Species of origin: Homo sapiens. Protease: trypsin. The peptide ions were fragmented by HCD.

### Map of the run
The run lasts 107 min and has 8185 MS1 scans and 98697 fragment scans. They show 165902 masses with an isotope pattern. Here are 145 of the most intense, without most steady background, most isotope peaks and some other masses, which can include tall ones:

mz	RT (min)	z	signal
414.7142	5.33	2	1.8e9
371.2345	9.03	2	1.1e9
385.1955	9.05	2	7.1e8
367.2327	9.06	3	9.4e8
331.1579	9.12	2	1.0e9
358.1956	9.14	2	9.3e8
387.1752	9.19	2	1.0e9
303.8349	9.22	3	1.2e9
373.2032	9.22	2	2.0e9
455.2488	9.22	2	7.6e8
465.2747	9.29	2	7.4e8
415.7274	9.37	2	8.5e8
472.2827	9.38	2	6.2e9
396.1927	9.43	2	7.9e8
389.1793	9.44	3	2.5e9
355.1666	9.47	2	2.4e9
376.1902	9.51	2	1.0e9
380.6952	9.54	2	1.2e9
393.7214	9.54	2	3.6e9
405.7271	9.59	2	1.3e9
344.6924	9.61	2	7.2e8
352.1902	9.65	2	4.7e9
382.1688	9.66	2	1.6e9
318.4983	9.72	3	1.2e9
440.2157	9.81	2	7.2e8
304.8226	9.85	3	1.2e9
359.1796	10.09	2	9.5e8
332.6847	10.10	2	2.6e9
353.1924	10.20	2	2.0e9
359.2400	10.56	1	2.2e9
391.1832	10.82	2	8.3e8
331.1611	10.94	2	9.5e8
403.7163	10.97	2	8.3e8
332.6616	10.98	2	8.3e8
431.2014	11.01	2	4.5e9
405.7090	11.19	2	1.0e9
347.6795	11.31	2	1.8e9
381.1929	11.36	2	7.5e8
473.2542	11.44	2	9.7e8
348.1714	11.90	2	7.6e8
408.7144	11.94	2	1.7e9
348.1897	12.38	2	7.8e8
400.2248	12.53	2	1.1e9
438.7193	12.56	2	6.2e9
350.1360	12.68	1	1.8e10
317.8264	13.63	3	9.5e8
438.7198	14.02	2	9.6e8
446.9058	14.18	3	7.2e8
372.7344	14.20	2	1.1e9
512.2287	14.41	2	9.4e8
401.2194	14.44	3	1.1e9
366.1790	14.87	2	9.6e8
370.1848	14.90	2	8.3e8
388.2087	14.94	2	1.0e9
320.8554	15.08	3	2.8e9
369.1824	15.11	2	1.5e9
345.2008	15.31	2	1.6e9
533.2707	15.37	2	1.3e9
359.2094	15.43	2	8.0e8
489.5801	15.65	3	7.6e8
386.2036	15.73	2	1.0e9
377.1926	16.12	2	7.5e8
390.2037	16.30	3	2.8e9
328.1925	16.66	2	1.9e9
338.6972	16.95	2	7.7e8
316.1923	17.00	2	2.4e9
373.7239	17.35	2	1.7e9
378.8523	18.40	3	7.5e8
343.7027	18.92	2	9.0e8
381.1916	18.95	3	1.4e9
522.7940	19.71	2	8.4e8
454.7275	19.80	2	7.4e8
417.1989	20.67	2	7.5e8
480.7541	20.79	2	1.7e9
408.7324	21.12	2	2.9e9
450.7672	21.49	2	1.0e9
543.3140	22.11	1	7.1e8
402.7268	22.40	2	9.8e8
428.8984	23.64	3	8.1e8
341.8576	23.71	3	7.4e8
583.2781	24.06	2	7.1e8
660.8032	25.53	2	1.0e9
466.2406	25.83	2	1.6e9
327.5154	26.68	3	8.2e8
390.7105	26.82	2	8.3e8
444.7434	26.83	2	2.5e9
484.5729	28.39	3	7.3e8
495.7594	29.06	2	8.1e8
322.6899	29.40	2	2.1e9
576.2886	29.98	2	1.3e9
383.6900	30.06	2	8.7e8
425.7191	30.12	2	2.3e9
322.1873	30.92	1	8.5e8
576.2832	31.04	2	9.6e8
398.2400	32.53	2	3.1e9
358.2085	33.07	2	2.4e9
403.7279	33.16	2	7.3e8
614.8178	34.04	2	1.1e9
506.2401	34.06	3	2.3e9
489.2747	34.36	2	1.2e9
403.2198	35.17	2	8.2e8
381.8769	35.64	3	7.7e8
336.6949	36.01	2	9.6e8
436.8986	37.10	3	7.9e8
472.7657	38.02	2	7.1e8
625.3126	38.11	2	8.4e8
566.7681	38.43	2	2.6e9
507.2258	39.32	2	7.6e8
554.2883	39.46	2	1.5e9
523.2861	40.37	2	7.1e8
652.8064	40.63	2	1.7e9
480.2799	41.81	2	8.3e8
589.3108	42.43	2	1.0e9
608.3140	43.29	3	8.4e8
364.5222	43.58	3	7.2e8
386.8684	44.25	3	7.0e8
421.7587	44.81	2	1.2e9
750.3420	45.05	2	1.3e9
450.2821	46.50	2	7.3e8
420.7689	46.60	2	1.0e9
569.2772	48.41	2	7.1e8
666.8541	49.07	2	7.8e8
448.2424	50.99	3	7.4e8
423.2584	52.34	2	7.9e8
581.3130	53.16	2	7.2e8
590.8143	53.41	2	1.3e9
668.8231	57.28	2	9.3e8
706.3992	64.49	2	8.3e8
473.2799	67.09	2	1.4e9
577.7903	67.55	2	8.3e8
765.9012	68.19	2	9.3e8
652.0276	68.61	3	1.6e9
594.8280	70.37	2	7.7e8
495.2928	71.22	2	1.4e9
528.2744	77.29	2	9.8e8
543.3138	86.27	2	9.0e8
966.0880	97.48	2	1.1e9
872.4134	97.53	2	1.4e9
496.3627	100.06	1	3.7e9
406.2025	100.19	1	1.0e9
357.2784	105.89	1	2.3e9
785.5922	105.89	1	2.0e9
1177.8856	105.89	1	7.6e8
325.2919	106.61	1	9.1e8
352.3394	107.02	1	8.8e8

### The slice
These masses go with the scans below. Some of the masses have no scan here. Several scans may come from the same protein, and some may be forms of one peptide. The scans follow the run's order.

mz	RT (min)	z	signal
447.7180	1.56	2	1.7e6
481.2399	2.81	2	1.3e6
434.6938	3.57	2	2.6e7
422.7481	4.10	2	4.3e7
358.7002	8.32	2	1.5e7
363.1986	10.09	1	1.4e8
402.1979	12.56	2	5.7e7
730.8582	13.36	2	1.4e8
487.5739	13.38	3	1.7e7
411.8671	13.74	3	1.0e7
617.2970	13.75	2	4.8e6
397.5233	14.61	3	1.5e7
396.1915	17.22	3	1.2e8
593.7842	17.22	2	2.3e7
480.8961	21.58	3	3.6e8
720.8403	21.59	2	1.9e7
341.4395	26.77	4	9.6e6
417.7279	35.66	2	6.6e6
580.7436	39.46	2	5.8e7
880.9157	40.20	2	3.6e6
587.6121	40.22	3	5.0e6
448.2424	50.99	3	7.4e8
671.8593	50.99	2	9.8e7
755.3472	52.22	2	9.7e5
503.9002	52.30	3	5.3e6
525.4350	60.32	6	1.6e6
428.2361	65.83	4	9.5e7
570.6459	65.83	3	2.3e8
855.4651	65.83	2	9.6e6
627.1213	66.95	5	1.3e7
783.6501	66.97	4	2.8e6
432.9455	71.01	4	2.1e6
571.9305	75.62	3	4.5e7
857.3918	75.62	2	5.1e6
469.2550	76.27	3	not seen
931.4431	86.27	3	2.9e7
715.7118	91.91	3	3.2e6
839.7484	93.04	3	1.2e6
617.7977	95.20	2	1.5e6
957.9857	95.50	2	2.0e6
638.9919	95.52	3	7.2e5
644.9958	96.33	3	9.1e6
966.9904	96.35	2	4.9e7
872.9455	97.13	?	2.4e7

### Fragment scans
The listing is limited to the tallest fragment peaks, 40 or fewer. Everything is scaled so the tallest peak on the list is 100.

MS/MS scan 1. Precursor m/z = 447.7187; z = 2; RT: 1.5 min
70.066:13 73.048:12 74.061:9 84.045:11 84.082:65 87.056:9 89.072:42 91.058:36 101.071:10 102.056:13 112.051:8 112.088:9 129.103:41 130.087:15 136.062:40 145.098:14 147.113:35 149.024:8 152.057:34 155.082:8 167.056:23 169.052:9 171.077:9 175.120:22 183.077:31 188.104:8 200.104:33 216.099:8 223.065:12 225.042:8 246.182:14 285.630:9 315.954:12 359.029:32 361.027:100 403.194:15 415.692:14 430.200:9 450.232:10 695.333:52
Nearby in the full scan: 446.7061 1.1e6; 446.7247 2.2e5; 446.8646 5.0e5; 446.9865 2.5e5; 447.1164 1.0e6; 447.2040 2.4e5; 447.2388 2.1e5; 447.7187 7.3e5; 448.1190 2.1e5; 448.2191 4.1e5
Rank 1: AQGSTSSTR (confidence 90%)
Protein: Tyrosine-protein phosphatase non-receptor type substrate 1 (SIRPA, P78324)
Ions assigned: 74.06 is Imm-T | 84.05 is Imm-Q-17 | 101.07 is Imm-Q | 112.09 is Imm-R-17 | 175.12 is y1 | 183.08 is b2-17 | 200.10 is b2 | 403.19 is y8-18^2 | 450.23 is y4 | 695.33 is y7

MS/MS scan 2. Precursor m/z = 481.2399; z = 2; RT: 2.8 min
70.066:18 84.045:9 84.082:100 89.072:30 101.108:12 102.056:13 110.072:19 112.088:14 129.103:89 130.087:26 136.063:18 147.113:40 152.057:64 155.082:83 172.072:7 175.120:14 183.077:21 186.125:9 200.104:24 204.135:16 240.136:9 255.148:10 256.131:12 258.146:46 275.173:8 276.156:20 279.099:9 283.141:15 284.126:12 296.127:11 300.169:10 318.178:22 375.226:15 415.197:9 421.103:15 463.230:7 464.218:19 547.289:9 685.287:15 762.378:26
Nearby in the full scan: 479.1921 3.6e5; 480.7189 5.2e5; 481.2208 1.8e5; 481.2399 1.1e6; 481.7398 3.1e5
Rank 1: AQTNSNAAGK (confidence 99%)
Protein: SERPINE1 mRNA-binding protein 1 (SERBP1, Q8NC51)
Ions assigned: 84.05 is Imm-Q-17 | 84.08 is Imm-K-17 | 101.11 is Imm-K | 129.10 is y1-18 | 130.09 is y1-17 | 147.11 is y1 | 183.08 is b2-17 | 186.13 is y2-18 | 200.10 is b2 | 204.14 is y2 | 258.15 is y3-17 | 275.17 is y3 | 283.14 is b3-18 | 284.13 is b3-17 | 415.20 is b4 | 547.29 is y6 | 762.38 is y8

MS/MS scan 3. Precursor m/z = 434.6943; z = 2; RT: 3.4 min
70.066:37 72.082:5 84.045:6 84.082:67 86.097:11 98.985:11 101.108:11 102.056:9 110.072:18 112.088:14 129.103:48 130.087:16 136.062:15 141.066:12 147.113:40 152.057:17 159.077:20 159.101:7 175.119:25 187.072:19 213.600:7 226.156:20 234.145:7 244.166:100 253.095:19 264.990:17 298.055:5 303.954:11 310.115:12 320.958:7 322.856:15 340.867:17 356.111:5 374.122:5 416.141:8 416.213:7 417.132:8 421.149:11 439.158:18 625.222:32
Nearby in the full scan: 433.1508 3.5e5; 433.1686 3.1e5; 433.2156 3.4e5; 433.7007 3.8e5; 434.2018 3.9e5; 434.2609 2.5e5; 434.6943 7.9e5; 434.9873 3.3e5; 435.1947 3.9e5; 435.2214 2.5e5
Rank 1: GEEGHDPK (confidence 90%)
Protein: Heterogeneous nuclear ribonucleoprotein A3 (HNRNPA3, P51991)
Ions assigned: 70.07 is Imm-P | 84.05 is Imm-E-18 | 84.08 is Imm-K-17 | 101.11 is Imm-K | 102.06 is Imm-E | 110.07 is Imm-H | 129.10 is y1-18 | 130.09 is y1-17 | 147.11 is y1 | 159.08 is a2 | 187.07 is b2 | 226.16 is y2-18 | 244.17 is y2 | 310.12 is GHD internal | 439.16 is EGHD internal | 625.22 is b6

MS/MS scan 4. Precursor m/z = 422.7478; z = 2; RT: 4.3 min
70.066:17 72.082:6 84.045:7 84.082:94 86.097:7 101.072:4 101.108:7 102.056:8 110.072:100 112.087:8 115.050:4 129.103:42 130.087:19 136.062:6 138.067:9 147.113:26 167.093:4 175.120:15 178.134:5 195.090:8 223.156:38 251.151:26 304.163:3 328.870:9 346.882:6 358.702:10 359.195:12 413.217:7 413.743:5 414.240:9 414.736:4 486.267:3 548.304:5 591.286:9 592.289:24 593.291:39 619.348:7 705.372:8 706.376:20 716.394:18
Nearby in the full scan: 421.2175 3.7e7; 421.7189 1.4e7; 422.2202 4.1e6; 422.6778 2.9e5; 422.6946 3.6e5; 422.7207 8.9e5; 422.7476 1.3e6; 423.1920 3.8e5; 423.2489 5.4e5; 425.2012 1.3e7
Rank 1: KPATAAGTK (confidence 99%)
Protein: Histone H1.3 (H1-3, P16402)
Ions assigned: 70.07 is Imm-P | 84.08 is Imm-K-17 | 101.11 is a1 | 129.10 is y1-18 | 130.09 is y1-17 | 147.11 is y1 | 358.70 is y8^2 | 359.20 is y4-17 | 413.74 is precursor-18^2 | 414.24 is precursor-17^2 | 548.30 is y6 | 619.35 is y7 | 716.39 is y8

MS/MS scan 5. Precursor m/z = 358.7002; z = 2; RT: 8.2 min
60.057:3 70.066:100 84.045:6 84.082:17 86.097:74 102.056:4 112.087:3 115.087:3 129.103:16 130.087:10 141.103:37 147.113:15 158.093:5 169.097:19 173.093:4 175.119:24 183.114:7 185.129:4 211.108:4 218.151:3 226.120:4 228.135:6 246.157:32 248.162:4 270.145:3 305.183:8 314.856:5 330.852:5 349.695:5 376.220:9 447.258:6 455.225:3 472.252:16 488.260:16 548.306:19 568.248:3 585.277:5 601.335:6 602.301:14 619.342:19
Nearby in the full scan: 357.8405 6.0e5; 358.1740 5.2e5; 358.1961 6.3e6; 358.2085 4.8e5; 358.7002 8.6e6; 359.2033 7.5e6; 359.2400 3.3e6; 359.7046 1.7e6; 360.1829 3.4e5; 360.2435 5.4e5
Compared with scan 4, the neutral mass is about 128.10 Da lighter. Recurring here: that scan's y1, y6 and y7.
Rank 1: PATAAGTK (confidence 99%)
Protein: Histone H1.3 (H1-3, P16402)
Ions assigned: 70.07 is Imm-P | 84.08 is Imm-K-17 | 129.10 is y1-18 | 130.09 is y1-17 | 141.10 is a2 | 147.11 is y1 | 169.10 is b2 | 173.09 is AT internal | 248.16 is y2 | 270.15 is b3 | 305.18 is y3 | 349.70 is precursor-18^2 | 376.22 is y4 | 447.26 is y5 | 548.31 is y6 | 601.34 is y7-18 | 619.34 is y7

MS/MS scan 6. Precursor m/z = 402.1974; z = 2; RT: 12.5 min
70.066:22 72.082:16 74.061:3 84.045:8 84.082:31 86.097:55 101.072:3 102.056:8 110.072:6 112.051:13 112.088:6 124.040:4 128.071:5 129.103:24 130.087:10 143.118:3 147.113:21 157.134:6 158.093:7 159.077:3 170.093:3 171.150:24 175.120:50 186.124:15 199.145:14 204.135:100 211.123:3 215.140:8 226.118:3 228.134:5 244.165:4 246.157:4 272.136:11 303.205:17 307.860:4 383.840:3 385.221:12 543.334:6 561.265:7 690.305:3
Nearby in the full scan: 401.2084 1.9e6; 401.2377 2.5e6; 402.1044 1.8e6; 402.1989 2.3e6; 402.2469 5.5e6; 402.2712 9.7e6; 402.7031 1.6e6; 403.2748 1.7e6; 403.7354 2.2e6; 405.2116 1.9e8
Rank 1: no confident match

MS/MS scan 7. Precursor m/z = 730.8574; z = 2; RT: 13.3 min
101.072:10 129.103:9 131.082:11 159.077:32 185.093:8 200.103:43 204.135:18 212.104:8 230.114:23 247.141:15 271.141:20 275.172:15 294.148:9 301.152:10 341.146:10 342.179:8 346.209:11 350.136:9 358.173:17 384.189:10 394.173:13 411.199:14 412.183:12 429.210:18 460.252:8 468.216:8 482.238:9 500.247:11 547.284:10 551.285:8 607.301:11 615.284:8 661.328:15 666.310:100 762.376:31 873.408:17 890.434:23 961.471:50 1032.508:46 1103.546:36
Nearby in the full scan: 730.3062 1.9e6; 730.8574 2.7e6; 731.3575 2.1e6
Compared with scan 2, the neutral mass is about 499.24 Da heavier. Shared peaks include scan 2's y2, y3, y6 and y8.
Rank 1: SAAQAAAQTNSNAAGK (confidence 99%)
Protein: SERPINE1 mRNA-binding protein 1 (SERBP1, Q8NC51)
Ions assigned: 101.07 is Imm-Q | 129.10 is y1-18 | 131.08 is a2 | 159.08 is b2 | 200.10 is AQ internal | 204.14 is y2 | 212.10 is b3-18 | 230.11 is b3 | 271.14 is AAQ internal | 275.17 is y3 | 301.15 is AQT internal | 341.15 is b4-17 | 342.18 is AAQA internal | 346.21 is y4 | 358.17 is b4 | 411.20 is b5-18 | 412.18 is b5-17 | 429.21 is b5 | 460.25 is y5 | 482.24 is b6-18 | 500.25 is b6 | 547.28 is y6 | 607.30 is y13-18^2 | 661.33 is y7 | 762.38 is y8 | 873.41 is y9-17 | 890.43 is y9 | 961.47 is y10 | 1032.51 is y11 | 1103.55 is y12

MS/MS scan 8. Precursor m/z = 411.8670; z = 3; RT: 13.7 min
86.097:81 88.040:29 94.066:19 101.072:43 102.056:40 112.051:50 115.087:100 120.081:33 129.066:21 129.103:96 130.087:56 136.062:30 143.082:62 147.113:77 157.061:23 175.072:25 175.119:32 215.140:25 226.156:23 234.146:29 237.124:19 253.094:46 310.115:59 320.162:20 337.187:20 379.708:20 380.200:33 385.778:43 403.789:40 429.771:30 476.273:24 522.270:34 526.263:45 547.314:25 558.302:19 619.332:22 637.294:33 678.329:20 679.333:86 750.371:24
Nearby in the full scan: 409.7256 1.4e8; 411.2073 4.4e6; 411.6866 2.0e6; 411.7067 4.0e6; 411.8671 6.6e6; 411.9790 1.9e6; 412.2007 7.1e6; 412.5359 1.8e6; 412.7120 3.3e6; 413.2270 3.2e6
Rank 1: KPNEGADGQW(+3.99)K (confidence 90%)
Protein: SERPINE1 mRNA-binding protein 1 (SERBP1, Q8NC51)
Ions assigned: 88.04 is Imm-D | 101.07 is Imm-Q | 102.06 is Imm-E | 129.10 is y1-18 | 130.09 is y1-17 | 147.11 is y1 | 226.16 is b2 | 320.16 is y2-17 | 337.19 is y2 | 522.27 is y4 | 526.26 is b5 | 637.29 is y5

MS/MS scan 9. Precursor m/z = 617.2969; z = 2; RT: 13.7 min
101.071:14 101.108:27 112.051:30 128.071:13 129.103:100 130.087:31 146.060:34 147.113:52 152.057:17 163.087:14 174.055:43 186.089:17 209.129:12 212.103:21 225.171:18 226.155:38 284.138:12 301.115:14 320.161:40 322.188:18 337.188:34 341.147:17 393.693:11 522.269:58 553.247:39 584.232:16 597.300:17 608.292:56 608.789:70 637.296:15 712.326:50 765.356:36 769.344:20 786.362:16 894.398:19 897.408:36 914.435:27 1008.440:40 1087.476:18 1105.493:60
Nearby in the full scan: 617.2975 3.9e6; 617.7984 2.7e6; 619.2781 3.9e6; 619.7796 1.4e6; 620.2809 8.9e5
The same neutral mass as scan 8, at another charge and at about the same time. Recurring here: that scan's b2, y1, y2, y4 and y5.
Rank 1: KPNEGADGQW(+3.99)K (confidence 90%)
Protein: SERPINE1 mRNA-binding protein 1 (SERBP1, Q8NC51)
Ions assigned: 101.07 is Imm-Q | 101.11 is a1 | 129.10 is y1-18 | 130.09 is y1-17 | 147.11 is y1 | 186.09 is GQ internal | 209.13 is b2-17 | 212.10 is PN internal | 226.16 is b2 | 301.12 is NEG internal | 320.16 is y2-17 | 322.19 is b3-18 | 337.19 is y2 | 341.15 is PNE internal | 522.27 is y4 | 553.25 is y10^2 | 584.23 is PNEGAD internal | 597.30 is b6 | 608.29 is precursor-18^2 | 608.79 is precursor-17^2 | 637.30 is y5 | 712.33 is b7 | 765.36 is y7 | 769.34 is b8 | 894.40 is y8 | 897.41 is b9 | 1008.44 is y9 | 1087.48 is b10 | 1105.49 is y10

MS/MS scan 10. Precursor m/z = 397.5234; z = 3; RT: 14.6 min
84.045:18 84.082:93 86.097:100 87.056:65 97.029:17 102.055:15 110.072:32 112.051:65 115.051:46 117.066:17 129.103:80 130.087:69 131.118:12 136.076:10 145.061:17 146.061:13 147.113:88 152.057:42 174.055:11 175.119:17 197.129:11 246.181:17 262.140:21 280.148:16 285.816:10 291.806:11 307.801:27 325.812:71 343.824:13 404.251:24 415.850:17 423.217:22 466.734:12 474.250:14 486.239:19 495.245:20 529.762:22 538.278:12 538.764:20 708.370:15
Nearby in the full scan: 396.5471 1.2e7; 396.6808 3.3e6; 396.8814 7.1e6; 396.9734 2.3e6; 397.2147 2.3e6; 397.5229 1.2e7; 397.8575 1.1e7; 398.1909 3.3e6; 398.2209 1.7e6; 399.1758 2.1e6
Rank 1: GGSGSHNW(+3.99)GTVK (confidence 90%)
Protein: SERPINE1 mRNA-binding protein 1 (SERBP1, Q8NC51)
Ions assigned: 84.08 is Imm-K-17 | 87.06 is a2 | 110.07 is Imm-H | 115.05 is b2 | 129.10 is y1-18 | 130.09 is y1-17 | 147.11 is y1 | 246.18 is y2 | 404.25 is y4 | 423.22 is y7^2 | 466.73 is y8^2 | 486.24 is y9-18^2 | 495.25 is y9^2 | 538.76 is y10^2 | 708.37 is y6

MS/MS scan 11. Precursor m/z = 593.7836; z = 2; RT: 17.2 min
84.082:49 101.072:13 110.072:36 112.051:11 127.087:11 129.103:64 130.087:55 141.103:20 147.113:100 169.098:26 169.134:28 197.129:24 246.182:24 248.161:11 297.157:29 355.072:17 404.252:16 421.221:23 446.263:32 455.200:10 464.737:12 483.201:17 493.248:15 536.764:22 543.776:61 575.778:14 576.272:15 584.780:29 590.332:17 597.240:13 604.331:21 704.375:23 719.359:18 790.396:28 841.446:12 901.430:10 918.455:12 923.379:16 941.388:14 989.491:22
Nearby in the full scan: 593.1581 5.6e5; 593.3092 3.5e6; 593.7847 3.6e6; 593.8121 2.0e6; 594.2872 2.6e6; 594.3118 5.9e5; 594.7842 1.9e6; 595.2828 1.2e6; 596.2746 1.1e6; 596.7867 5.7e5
Against scan 10, the neutral mass is about 4.00 Da lighter. The peaks in common include scan 10's y1, y2 and y4. Shifted by that mass, divided by the ion's charge: that scan's y6 to 704.38, y7^2 to 421.22, y8^2 to 464.74, y9^2 to 493.25, y10^2 to 536.76.
Rank 1: GGSGSHNWGTVK (confidence 99%)
Protein: SERPINE1 mRNA-binding protein 1 (SERBP1, Q8NC51)
Ions assigned: 84.08 is Imm-K-17 | 110.07 is Imm-H | 129.10 is y1-18 | 130.09 is y1-17 | 147.11 is y1 | 246.18 is y2 | 404.25 is y4 | 421.22 is y7^2 | 455.20 is a6 | 464.74 is y8^2 | 483.20 is b6 | 493.25 is y9^2 | 536.76 is y10^2 | 584.78 is precursor-18^2 | 590.33 is y5 | 597.24 is b7 | 704.38 is y6 | 923.38 is b10-18 | 941.39 is b10

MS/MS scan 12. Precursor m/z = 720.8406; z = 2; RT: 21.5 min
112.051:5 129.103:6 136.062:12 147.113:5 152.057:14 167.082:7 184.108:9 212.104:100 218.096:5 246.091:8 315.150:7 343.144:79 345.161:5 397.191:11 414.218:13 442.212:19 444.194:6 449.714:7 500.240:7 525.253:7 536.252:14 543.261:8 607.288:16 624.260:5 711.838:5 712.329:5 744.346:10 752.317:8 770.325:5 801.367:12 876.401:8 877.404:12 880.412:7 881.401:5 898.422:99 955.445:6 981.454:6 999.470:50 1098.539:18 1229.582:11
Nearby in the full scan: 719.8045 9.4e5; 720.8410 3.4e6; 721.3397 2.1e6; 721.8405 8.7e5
Rank 1: PNMVTPGHAC(+57.02)TQK (confidence 99%)
Protein: Fructose-bisphosphate aldolase A (ALDOA, P04075)
Ions assigned: 129.10 is y1-18 | 147.11 is y1 | 184.11 is a2 | 212.10 is b2 | 218.10 is NM-28 internal | 246.09 is NM internal | 315.15 is a3 | 343.14 is b3 | 345.16 is NMV internal | 414.22 is a4 | 442.21 is b4 | 449.71 is y8^2 | 500.24 is y9^2 | 525.25 is b5-18 | 536.25 is y4 | 543.26 is b5 | 607.29 is y5 | 624.26 is PGHAC(+57.02)T internal | 711.84 is precursor-18^2 | 712.33 is precursor-17^2 | 744.35 is y6 | 801.37 is y7 | 880.41 is y8-18 | 881.40 is y8-17 | 898.42 is y8 | 981.45 is y9-18 | 999.47 is y9 | 1098.54 is y10 | 1229.58 is y11

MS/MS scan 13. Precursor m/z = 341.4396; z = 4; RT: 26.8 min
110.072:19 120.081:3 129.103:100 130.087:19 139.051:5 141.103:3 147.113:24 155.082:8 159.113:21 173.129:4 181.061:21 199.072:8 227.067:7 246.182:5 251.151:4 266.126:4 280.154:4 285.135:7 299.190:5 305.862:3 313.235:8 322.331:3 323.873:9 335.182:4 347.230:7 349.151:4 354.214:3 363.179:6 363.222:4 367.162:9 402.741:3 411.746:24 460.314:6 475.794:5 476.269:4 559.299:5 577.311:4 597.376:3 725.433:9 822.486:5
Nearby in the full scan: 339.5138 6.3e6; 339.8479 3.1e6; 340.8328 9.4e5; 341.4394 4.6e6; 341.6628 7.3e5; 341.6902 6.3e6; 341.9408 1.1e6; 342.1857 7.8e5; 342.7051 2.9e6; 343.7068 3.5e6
Rank 1: ED(-18.01)SVKPGAHLTVK (confidence 60%); else E(-18.01)DSVKPGAHLTVK (confidence 20%); else EDS(-18.01)VKPGAHLTVK (confidence 10%)
Too few site-determining ions to place the modification firmly.
Protein: Heterogeneous nuclear ribonucleoprotein A3 (HNRNPA3, P51991)
Ions assigned under the best match: 110.07 is Imm-H | 129.10 is y1-18 | 130.09 is y1-17 | 147.11 is y1 | 199.07 is a2 | 227.07 is b2 | 246.18 is y2 | 266.13 is GAH internal | 299.19 is y5^2 | 347.23 is y3 | 354.21 is y7-18^2 | 363.18 is PGAH internal | 363.22 is y7^2 | 402.74 is y8-18^2 | 411.75 is y8^2 | 460.31 is y4 | 475.79 is y9^2 | 577.31 is PGAHLT internal | 597.38 is y5 | 725.43 is y7 | 822.49 is y8

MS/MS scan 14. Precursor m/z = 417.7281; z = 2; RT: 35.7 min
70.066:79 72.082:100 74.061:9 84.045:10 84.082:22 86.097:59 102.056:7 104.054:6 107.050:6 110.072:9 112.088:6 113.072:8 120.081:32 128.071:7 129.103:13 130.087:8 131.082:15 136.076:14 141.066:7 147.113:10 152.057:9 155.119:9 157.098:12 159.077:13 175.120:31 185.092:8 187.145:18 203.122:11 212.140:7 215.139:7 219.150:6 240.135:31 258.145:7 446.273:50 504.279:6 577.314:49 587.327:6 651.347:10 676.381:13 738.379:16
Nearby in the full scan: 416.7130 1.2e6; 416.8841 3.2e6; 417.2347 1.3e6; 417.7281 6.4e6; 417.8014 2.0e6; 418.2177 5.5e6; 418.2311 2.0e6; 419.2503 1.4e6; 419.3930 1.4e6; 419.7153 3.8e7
Rank 1: GTVMGTLR (confidence 95%)
Protein: Major facilitator superfamily domain-containing protein 10 (MFSD10, Q14728)
Ions assigned: 72.08 is Imm-V | 74.06 is Imm-T | 86.10 is Imm-L/I | 104.05 is Imm-M | 112.09 is Imm-R-17 | 131.08 is a2 | 141.07 is b2-18 | 159.08 is b2 | 175.12 is y1 | 187.15 is TL-28 internal | 215.14 is TL internal | 240.14 is b3-18 | 258.15 is b3 | 446.27 is y4 | 577.31 is y5 | 676.38 is y6

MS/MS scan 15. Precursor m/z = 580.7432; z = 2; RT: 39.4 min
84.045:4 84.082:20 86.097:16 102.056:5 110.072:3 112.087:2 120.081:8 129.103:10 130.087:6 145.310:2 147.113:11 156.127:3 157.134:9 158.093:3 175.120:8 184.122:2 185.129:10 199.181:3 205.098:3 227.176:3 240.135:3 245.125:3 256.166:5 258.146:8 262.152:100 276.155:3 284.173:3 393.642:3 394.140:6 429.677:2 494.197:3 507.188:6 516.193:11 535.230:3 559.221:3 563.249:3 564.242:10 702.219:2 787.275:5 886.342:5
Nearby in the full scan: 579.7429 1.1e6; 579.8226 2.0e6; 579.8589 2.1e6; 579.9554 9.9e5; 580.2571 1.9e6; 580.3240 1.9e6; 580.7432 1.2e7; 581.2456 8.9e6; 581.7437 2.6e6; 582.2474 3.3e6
Rank 1: ALAAAGYDVEK, carrying an iron(III) ion in place of three protons (+52.911 Da) at an undetermined site (confidence 40%)
Protein: Histone H1.3 (H1-3, P16402) (or a close relative), if the peptide is right
Ions assigned: 84.05 is Imm-E-18 | 84.08 is Imm-K-17 | 86.10 is Imm-L/I | 102.06 is Imm-E | 129.10 is y1-18 | 130.09 is y1-17 | 147.11 is y1 | 157.13 is a2 | 185.13 is b2 | 256.17 is b3 | 258.15 is y2-18 | 276.16 is y2

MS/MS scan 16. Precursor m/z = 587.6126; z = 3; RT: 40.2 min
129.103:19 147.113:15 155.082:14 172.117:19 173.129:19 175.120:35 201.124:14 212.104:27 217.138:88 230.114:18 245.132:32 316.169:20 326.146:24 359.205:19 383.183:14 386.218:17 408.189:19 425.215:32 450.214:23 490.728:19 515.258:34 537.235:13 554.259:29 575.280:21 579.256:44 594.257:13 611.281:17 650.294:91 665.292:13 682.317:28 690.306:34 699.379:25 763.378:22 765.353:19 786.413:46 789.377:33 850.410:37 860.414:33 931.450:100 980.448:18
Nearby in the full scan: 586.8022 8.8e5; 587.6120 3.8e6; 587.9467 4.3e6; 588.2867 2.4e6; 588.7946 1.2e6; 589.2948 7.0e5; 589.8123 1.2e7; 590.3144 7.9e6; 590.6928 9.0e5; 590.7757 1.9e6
Rank 1: PGGNVEGATQSLAEQM(+15.99)R (confidence 99%)
Protein: Sequestosome-1 (SQSTM1, Q13501)
Ions assigned: 155.08 is b2 | 173.13 is SL-28 internal | 175.12 is y1 | 201.12 is SL internal | 212.10 is b3 | 230.11 is TQ internal | 326.15 is b4 | 386.22 is y3-64 | 408.19 is b5-17 | 425.22 is b5 | 450.21 is y3 | 515.26 is y4-64 | 537.24 is b6-17 | 554.26 is b6 | 579.26 is y4 | 594.26 is b7-17 | 611.28 is b7 | 650.29 is y5 | 665.29 is b8-17 | 682.32 is b8 | 699.38 is y6-64 | 763.38 is y6 | 765.35 is b9-18 | 786.41 is y7-64 | 850.41 is y7 | 980.45 is b11-18

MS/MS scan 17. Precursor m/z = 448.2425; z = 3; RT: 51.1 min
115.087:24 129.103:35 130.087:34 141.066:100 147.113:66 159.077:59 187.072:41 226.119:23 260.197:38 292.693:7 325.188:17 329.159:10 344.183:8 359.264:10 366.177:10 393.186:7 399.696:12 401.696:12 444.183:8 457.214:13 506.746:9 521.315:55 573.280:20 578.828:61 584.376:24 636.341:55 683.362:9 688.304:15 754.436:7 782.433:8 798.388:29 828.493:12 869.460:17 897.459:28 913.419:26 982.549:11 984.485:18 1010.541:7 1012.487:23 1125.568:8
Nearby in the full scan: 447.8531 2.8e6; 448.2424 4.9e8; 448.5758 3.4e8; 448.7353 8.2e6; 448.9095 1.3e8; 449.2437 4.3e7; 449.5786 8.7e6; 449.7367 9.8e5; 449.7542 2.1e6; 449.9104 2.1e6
Rank 1: ADDGRPFPQVIK (confidence 99%)
Protein: Fructose-bisphosphate aldolase A (ALDOA, P04075)
Ions assigned: 129.10 is y1-18 | 130.09 is y1-17 | 147.11 is y1 | 159.08 is a2 | 187.07 is b2 | 226.12 is PQ internal | 260.20 is y2 | 292.69 is y5^2 | 325.19 is PQV internal | 329.16 is DGR internal | 359.26 is y3 | 444.18 is DDGR internal | 521.32 is y9^2 | 578.83 is y10^2 | 584.38 is y5 | 636.34 is y11^2 | 828.49 is y7

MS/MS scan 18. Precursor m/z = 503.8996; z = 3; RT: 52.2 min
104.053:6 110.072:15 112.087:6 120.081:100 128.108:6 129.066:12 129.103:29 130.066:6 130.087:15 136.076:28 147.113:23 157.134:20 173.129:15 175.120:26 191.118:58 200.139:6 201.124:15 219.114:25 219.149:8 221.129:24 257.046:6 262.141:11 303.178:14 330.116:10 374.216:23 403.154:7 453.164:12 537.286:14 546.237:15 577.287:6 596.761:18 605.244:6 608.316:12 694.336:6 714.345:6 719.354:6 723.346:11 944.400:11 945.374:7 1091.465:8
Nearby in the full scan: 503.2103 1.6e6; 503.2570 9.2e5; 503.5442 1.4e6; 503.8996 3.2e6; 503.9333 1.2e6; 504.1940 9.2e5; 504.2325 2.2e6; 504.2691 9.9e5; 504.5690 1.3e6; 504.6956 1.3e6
Rank 1: AFVTFDDHDTVDK (confidence 99%)
Protein: Heterogeneous nuclear ribonucleoprotein A3 (HNRNPA3, P51991)
Ions assigned: 110.07 is Imm-H | 120.08 is Imm-F | 129.10 is y1-18 | 130.09 is y1-17 | 147.11 is y1 | 173.13 is VT-28 internal | 191.12 is a2 | 201.12 is VT internal | 219.11 is b2 | 262.14 is y2 | 546.24 is y9^2 | 577.29 is y5 | 596.76 is y10^2 | 714.35 is y6 | 944.40 is y8 | 1091.47 is y9

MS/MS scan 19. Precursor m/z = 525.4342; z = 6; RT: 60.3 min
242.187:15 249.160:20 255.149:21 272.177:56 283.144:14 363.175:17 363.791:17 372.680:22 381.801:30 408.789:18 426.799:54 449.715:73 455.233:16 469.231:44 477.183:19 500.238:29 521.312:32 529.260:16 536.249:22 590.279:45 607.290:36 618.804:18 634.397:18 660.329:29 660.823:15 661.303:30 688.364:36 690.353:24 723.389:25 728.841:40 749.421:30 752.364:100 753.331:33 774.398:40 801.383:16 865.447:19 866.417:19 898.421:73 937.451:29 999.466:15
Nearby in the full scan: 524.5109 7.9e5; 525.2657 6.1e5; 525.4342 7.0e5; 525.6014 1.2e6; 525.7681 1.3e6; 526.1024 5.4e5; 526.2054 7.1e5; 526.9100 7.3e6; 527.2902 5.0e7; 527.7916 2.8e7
Relative to scan 12, the neutral mass is about 1706.89 Da heavier. The peaks in common include scan 12's y4, y5, y7, y8, y8^2, y9 and y9^2.
Rank 1: ALSDHHIYLEGTLLKPNM(+15.99)VTPGHAC(+57.02)TQK (confidence 90%)
Protein: Fructose-bisphosphate aldolase A (ALDOA, P04075)
Ions assigned: 242.19 is LK internal | 372.68 is y6^2 | 449.72 is y8^2 | 469.23 is b8^2 | 477.18 is SDHH internal | 500.24 is y9^2 | 536.25 is y4 | 607.29 is y5 | 618.80 is b11^2 | 660.33 is b12-18^2 | 661.30 is b6 | 728.84 is y13^2 | 774.40 is b7 | 801.38 is y7 | 898.42 is y8 | 937.45 is b8 | 999.47 is y9

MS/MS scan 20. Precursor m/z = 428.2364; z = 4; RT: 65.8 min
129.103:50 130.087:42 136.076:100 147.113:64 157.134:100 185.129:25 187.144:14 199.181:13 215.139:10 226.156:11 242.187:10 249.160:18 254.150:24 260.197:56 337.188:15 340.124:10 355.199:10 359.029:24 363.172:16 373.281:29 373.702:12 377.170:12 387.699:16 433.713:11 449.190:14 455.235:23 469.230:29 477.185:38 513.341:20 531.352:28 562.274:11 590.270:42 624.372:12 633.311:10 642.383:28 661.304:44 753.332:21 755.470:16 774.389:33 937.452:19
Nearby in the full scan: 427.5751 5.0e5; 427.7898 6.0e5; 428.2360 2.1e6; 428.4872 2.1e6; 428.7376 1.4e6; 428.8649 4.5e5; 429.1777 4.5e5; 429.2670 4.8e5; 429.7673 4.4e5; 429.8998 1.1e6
Relative to scan 19, this peptide measures about 1437.65 Da lighter. The peaks in common include scan 19's b6, b7, b8 and b8^2.
Rank 1: ALSDHHIYLEGTLLK (confidence 99%)
Protein: Fructose-bisphosphate aldolase A (ALDOA, P04075)
Ions assigned: 129.10 is y1-18 | 130.09 is y1-17 | 136.08 is Imm-Y | 147.11 is y1 | 157.13 is a2 | 185.13 is b2 | 187.14 is y3^2 | 215.14 is TL internal | 242.19 is y2-18 | 254.15 is b3-18 | 260.20 is y2 | 340.12 is SDH internal | 373.28 is y3 | 387.70 is b7^2 | 469.23 is b8^2 | 477.19 is SDHH internal | 513.34 is y5-18 | 531.35 is y5 | 633.31 is a6 | 642.38 is y6-18 | 661.30 is b6 | 755.47 is y7-18 | 774.39 is b7 | 937.45 is b8

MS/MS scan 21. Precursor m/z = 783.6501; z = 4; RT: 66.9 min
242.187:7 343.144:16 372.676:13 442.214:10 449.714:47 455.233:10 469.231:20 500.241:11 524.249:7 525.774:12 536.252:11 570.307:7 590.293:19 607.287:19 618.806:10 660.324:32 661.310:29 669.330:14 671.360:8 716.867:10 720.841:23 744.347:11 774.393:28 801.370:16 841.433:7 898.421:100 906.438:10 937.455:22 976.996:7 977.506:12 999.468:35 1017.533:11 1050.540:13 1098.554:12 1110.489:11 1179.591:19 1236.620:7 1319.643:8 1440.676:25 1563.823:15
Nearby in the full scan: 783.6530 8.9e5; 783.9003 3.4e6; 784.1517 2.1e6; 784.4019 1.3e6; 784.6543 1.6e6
Compared with scan 19, the neutral mass is about 15.99 Da lighter. The peaks in common include scan 19's y4, y5, y6^2, y7, y8, y8^2, y9 and y9^2. Shifted by that mass, divided by the ion's charge: that scan's y13^2 to 720.84.
Rank 1: ALSDHHIYLEGTLLKPNMVTPGHAC(+57.02)TQK (confidence 99%)
Protein: Fructose-bisphosphate aldolase A (ALDOA, P04075)
Ions assigned: 242.19 is LK internal | 343.14 is PNM internal | 372.68 is y6^2 | 442.21 is PNMV internal | 449.71 is y8^2 | 469.23 is b8^2 | 500.24 is y9^2 | 524.25 is b5 | 525.77 is b9^2 | 536.25 is y4 | 590.29 is b10^2 | 607.29 is y5 | 618.81 is b11^2 | 660.32 is b12-18^2 | 661.31 is b6 | 669.33 is b12^2 | 716.87 is b13-18^2 | 720.84 is y13^2 | 744.35 is y6 | 774.39 is b7 | 801.37 is y7 | 841.43 is y15^2 | 898.42 is y8 | 937.46 is b8 | 999.47 is y9 | 1017.53 is b18^2 | 1050.54 is b9 | 1179.59 is b10 | 1319.64 is b12-18 | 1440.68 is y13 | 1563.82 is b14

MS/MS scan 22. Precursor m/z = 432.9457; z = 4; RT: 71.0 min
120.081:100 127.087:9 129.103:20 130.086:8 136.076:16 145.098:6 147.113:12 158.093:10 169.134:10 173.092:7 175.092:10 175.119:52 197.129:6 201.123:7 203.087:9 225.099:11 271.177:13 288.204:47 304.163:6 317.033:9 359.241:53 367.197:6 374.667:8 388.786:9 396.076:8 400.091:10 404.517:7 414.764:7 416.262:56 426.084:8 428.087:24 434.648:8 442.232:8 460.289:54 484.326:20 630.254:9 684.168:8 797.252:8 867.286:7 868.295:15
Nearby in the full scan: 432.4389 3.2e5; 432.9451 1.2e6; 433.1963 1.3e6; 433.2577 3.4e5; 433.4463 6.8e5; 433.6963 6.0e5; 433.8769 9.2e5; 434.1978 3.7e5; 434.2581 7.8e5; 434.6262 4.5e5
Rank 1: FSHEEIAMATVTALR and an iron(III) ion in place of three protons (+52.911 Da), position not fixed by the fragments (confidence 40%)
Protein: Fructose-bisphosphate aldolase A (ALDOA, P04075), if the peptide is right
Ions assigned: 120.08 is Imm-F | 145.10 is AT-28 internal | 158.09 is y1-17 | 173.09 is AT internal | 175.09 is AM-28 internal | 175.12 is y1 | 201.12 is TV internal | 203.09 is AM internal | 225.10 is SH internal | 271.18 is y2-17 | 288.20 is y2 | 359.24 is y3 | 460.29 is y4 | 867.29 is b7

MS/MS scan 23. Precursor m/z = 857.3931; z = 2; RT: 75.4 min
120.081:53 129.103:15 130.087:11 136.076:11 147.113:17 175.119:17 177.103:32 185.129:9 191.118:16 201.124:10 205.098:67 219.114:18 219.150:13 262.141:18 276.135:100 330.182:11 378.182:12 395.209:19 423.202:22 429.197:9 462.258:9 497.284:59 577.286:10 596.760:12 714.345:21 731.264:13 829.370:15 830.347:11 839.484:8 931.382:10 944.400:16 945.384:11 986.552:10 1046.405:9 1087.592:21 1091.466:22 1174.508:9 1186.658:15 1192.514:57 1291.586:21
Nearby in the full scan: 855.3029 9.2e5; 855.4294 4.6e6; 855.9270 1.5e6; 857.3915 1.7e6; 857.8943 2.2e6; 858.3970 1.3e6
Against scan 18, this peptide measures about 204.09 Da heavier. The peaks in common include scan 18's y1, y2, y5, y6, y8, y9 and y10^2. Shifted by that mass: that scan's b2 to 423.20 (b4 here).
Rank 1: GFAFVTFDDHDTVDK (confidence 99%)
Protein: Heterogeneous nuclear ribonucleoprotein A3 (HNRNPA3, P51991)
Ions assigned: 120.08 is Imm-F | 129.10 is y1-18 | 130.09 is y1-17 | 147.11 is y1 | 177.10 is a2 | 191.12 is FA-28 internal | 201.12 is VT internal | 205.10 is b2 | 219.11 is FA internal | 262.14 is y2 | 276.14 is b3 | 395.21 is a4 | 423.20 is b4 | 462.26 is y4 | 577.29 is y5 | 596.76 is y10^2 | 714.35 is y6 | 829.37 is y7 | 944.40 is y8 | 1091.47 is y9 | 1174.51 is y10-18 | 1192.51 is y10 | 1291.59 is y11

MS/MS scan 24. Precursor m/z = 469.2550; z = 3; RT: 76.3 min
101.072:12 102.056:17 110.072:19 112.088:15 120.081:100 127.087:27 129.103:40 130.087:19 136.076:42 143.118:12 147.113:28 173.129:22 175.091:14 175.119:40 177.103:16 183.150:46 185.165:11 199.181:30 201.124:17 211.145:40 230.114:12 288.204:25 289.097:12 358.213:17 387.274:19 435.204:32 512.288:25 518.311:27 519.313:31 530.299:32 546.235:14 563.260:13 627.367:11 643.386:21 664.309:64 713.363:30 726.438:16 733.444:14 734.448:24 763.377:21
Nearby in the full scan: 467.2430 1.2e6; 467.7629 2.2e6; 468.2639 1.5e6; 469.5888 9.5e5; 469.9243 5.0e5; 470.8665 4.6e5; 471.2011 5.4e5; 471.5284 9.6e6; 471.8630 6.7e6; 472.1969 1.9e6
Rank 1: PLFTALVTQC(+57.02)QK (confidence 99%)
Protein: NAD(P)H-hydrate epimerase (NAXE, Q8NCW5)
Ions assigned: 101.07 is Imm-Q | 120.08 is Imm-F | 129.10 is y1-18 | 130.09 is y1-17 | 147.11 is y1 | 173.13 is VT-28 internal | 183.15 is a2 | 201.12 is VT internal | 211.15 is b2 | 230.11 is TQ internal | 289.10 is QC(+57.02) internal | 358.21 is b3 | 435.20 is y3 | 512.29 is b5-18 | 530.30 is b5 | 546.24 is y4-17 | 563.26 is y4 | 643.39 is b6 | 664.31 is y5 | 763.38 is y6

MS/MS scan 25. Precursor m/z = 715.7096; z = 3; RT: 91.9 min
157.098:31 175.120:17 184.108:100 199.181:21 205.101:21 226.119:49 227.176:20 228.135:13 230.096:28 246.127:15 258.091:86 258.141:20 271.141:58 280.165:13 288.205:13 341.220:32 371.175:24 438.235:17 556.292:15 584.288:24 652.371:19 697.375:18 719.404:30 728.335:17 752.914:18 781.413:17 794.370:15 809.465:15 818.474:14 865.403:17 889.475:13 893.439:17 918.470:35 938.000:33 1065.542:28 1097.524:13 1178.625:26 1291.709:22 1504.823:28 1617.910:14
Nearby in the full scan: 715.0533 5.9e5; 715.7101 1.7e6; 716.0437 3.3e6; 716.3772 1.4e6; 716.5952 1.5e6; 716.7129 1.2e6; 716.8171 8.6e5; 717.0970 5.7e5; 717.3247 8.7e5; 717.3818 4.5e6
Rank 1: (+57.02)-VNPC(+57.02)IGGVILFHETLYQK (confidence 80%)
Protein: Fructose-bisphosphate aldolase A (ALDOA, P04075), if the peptide is right
Ions assigned: 157.10 is b1 | 228.14 is IGG internal | 271.14 is b2 | 371.18 is PC(+57.02)I internal | 438.24 is y3 | 584.29 is PC(+57.02)IGGV internal | 652.37 is y5 | 752.91 is y13^2 | 781.41 is y6 | 809.47 is y14^2 | 889.48 is y15^2 | 918.47 is y7 | 938.00 is y16^2 | 1065.54 is y8 | 1178.63 is y9 | 1291.71 is y10 | 1504.82 is y13 | 1617.91 is y14

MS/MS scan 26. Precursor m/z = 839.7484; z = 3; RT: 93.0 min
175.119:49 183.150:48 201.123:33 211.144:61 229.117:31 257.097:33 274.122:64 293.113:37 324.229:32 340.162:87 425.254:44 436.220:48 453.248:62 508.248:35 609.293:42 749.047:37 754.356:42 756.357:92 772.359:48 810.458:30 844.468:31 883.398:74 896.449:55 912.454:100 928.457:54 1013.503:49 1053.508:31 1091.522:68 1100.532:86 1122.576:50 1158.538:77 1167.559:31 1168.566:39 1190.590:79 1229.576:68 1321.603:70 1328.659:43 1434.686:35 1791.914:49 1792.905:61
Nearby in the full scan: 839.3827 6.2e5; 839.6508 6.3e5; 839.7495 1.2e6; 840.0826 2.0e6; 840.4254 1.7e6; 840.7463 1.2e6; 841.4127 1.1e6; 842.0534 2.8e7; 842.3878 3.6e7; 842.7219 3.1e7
Rank 1: LC(+57.02)PGGQLPFLLYGTEVH(+57.02)TDTNK (confidence 35%)
Protein: Chloride intracellular channel protein 1 (CLIC1, O00299), if the peptide is right
Ions assigned: 274.12 is b2 | 340.16 is PGGQ internal | 436.22 is y7^2 | 453.25 is PGGQL internal | 754.36 is y6-18 | 772.36 is y6 | 896.45 is y15^2 | 1122.58 is y20^2 | 1158.54 is y10 | 1321.60 is y11 | 1434.69 is y12

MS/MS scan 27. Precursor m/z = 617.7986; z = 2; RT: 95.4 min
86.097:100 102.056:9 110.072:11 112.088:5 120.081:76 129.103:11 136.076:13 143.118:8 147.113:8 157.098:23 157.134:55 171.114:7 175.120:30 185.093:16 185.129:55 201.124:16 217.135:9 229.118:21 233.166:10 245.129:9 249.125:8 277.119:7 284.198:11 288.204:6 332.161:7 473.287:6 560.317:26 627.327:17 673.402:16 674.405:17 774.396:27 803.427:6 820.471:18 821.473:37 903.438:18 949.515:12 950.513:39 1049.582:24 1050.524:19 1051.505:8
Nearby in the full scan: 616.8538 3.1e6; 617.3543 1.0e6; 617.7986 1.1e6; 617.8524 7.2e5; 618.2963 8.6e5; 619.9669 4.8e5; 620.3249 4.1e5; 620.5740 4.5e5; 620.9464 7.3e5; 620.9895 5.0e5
Rank 1: SPFEFGFTFR (confidence 99%)
Protein: DnaJ homolog subfamily B member 6 (DNAJB6, O75190)
Ions assigned: 102.06 is Imm-E | 112.09 is Imm-R-17 | 120.08 is Imm-F | 157.10 is a2 | 175.12 is y1 | 185.09 is b2 | 332.16 is b3 | 627.33 is y5 | 774.40 is y6 | 903.44 is y7

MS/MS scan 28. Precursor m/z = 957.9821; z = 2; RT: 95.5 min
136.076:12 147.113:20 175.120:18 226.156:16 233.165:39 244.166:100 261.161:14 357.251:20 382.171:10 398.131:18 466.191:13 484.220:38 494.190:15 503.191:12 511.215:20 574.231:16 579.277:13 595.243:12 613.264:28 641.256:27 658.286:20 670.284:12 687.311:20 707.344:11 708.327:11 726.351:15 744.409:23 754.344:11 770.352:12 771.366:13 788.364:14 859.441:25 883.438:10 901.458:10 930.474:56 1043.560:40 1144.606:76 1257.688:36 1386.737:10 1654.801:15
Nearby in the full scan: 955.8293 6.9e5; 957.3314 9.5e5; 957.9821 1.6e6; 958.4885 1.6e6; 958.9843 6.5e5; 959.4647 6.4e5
Rank 1: FLD(-18.01)GNELTLADC(+57.02)NLLPK (confidence 85%)
Protein: Chloride intracellular channel protein 1 (CLIC1, O00299)
Ions assigned: 147.11 is y1 | 226.16 is y2-18 | 233.17 is a2 | 244.17 is y2 | 261.16 is b2 | 357.25 is y3 | 382.17 is LD(-18.01)GN internal | 398.13 is D(-18.01)GNE internal | 503.19 is DC(+57.02)NL internal | 641.26 is b6-17 | 658.29 is b6 | 744.41 is y6 | 754.34 is b7-17 | 771.37 is b7 | 859.44 is y7 | 930.47 is y8 | 1043.56 is y9 | 1144.61 is y10 | 1257.69 is y11 | 1386.74 is y12

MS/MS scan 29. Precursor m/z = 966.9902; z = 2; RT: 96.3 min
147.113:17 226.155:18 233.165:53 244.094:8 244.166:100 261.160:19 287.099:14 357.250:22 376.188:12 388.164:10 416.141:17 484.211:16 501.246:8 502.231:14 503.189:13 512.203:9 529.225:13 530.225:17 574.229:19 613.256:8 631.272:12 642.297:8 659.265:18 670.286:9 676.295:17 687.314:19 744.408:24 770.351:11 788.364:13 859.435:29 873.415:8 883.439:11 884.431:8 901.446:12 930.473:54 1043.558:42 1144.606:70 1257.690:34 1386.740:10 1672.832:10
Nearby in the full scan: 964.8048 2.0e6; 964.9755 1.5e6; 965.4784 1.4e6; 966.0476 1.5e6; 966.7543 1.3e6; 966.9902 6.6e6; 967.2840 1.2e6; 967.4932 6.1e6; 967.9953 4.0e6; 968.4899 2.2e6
Relative to scan 28, the neutral mass is about 18.02 Da heavier. Recurring here: scan 28's y3, y6, y7, y8, y9, y10, y11 and y12. Moved by the same mass: scan 28's b6 to 676.30.
Rank 1: FLDGNELTLADC(+57.02)NLLPK (confidence 99%)
Protein: Chloride intracellular channel protein 1 (CLIC1, O00299)
Ions assigned: 147.11 is y1 | 226.16 is y2-18 | 233.17 is a2 | 244.09 is NE internal | 244.17 is y2 | 261.16 is b2 | 287.10 is DGN internal | 357.25 is y3 | 376.19 is b3 | 388.16 is C(+57.02)NL internal | 416.14 is DGNE internal | 503.19 is DC(+57.02)NL internal | 530.23 is b5-17 | 659.27 is b6-17 | 676.30 is b6 | 744.41 is y6 | 859.44 is y7 | 930.47 is y8 | 1043.56 is y9 | 1144.61 is y10 | 1257.69 is y11 | 1386.74 is y12 | 1672.83 is y15

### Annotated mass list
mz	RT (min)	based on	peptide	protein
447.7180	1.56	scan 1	AQGSTSSTR	SIRPA
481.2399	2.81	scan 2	AQTNSNAAGK	SERBP1
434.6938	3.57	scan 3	GEEGHDPK	HNRNPA3
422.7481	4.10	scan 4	KPATAAGTK	H1-3
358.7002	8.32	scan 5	PATAAGTK	H1-3
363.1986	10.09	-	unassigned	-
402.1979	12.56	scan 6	unassigned	-
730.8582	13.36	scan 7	SAAQAAAQTNSNAAGK	SERBP1
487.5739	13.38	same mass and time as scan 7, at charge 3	SAAQAAAQTNSNAAGK	SERBP1
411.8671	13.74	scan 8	KPNEGADGQW(+3.99)K	SERBP1
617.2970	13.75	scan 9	KPNEGADGQW(+3.99)K	SERBP1
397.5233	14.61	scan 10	GGSGSHNW(+3.99)GTVK	SERBP1
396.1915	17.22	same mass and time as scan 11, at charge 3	GGSGSHNWGTVK	SERBP1
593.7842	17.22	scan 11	GGSGSHNWGTVK	SERBP1
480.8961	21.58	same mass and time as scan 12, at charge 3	PNMVTPGHAC(+57.02)TQK	ALDOA
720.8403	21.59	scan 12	PNMVTPGHAC(+57.02)TQK	ALDOA
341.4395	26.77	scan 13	ED(-18.01)SVKPGAHLTVK (site uncertain)	HNRNPA3
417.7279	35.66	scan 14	GTVMGTLR	MFSD10
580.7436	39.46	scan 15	ALAAAGYDVEK, carrying an iron(III) ion in place of three protons (+52.911 Da) at an undetermined site (only a guess)	H1-3 (or a close relative), if the peptide is right
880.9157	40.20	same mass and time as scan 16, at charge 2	PGGNVEGATQSLAEQM(+15.99)R	SQSTM1
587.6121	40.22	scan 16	PGGNVEGATQSLAEQM(+15.99)R	SQSTM1
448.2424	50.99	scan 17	ADDGRPFPQVIK	ALDOA
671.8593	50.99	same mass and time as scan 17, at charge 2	ADDGRPFPQVIK	ALDOA
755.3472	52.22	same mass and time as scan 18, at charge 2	AFVTFDDHDTVDK	HNRNPA3
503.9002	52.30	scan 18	AFVTFDDHDTVDK	HNRNPA3
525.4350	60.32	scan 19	ALSDHHIYLEGTLLKPNM(+15.99)VTPGHAC(+57.02)TQK	ALDOA
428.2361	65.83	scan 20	ALSDHHIYLEGTLLK	ALDOA
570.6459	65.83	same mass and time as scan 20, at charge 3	ALSDHHIYLEGTLLK	ALDOA
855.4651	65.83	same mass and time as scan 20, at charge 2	ALSDHHIYLEGTLLK	ALDOA
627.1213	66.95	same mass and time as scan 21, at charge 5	ALSDHHIYLEGTLLKPNMVTPGHAC(+57.02)TQK	ALDOA
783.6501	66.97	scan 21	ALSDHHIYLEGTLLKPNMVTPGHAC(+57.02)TQK	ALDOA
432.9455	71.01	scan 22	FSHEEIAMATVTALR with an iron(III) ion in place of three protons (+52.911 Da); the site is not settled (only a guess)	ALDOA, if the peptide is right
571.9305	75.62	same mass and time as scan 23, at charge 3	GFAFVTFDDHDTVDK	HNRNPA3
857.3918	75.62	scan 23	GFAFVTFDDHDTVDK	HNRNPA3
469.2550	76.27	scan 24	PLFTALVTQC(+57.02)QK	NAXE
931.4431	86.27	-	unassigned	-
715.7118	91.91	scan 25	(+57.02)-VNPC(+57.02)IGGVILFHETLYQK (uncertain)	ALDOA, if the peptide is right
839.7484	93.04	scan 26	LC(+57.02)PGGQLPFLLYGTEVH(+57.02)TDTNK (only a guess)	CLIC1, if the peptide is right
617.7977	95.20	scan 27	SPFEFGFTFR	DNAJB6
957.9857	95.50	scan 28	FLD(-18.01)GNELTLADC(+57.02)NLLPK	CLIC1
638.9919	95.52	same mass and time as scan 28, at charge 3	FLD(-18.01)GNELTLADC(+57.02)NLLPK	CLIC1
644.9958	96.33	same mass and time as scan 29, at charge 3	FLDGNELTLADC(+57.02)NLLPK	CLIC1
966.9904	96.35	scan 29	FLDGNELTLADC(+57.02)NLLPK	CLIC1
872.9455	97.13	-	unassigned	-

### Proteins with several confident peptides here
- Scans 2, 7, 8, 9, 10 and 11: 4 peptides of SERPINE1 mRNA-binding protein 1 (SERBP1, Q8NC51). These scans cover residues 53-68, 217-228 and 310-320 of its 408 residues.
- Scans 3, 13, 18 and 23: 4 peptides of Heterogeneous nuclear ribonucleoprotein A3 (HNRNPA3, P51991). These scans cover residues 22-29, 114-126 and 168-182 of its 378 residues.
- Scans 4 and 5: 2 peptides of Histone H1.3 (H1-3, P16402). These scans cover residues 161-169 of its 221 residues. Scan 15 may belong here too.
- Scans 12, 17, 19, 20 and 21: 4 peptides of Fructose-bisphosphate aldolase A (ALDOA, P04075). These scans cover residues 88-99 and 216-243 of its 364 residues. Scans 22 and 25 may belong here too.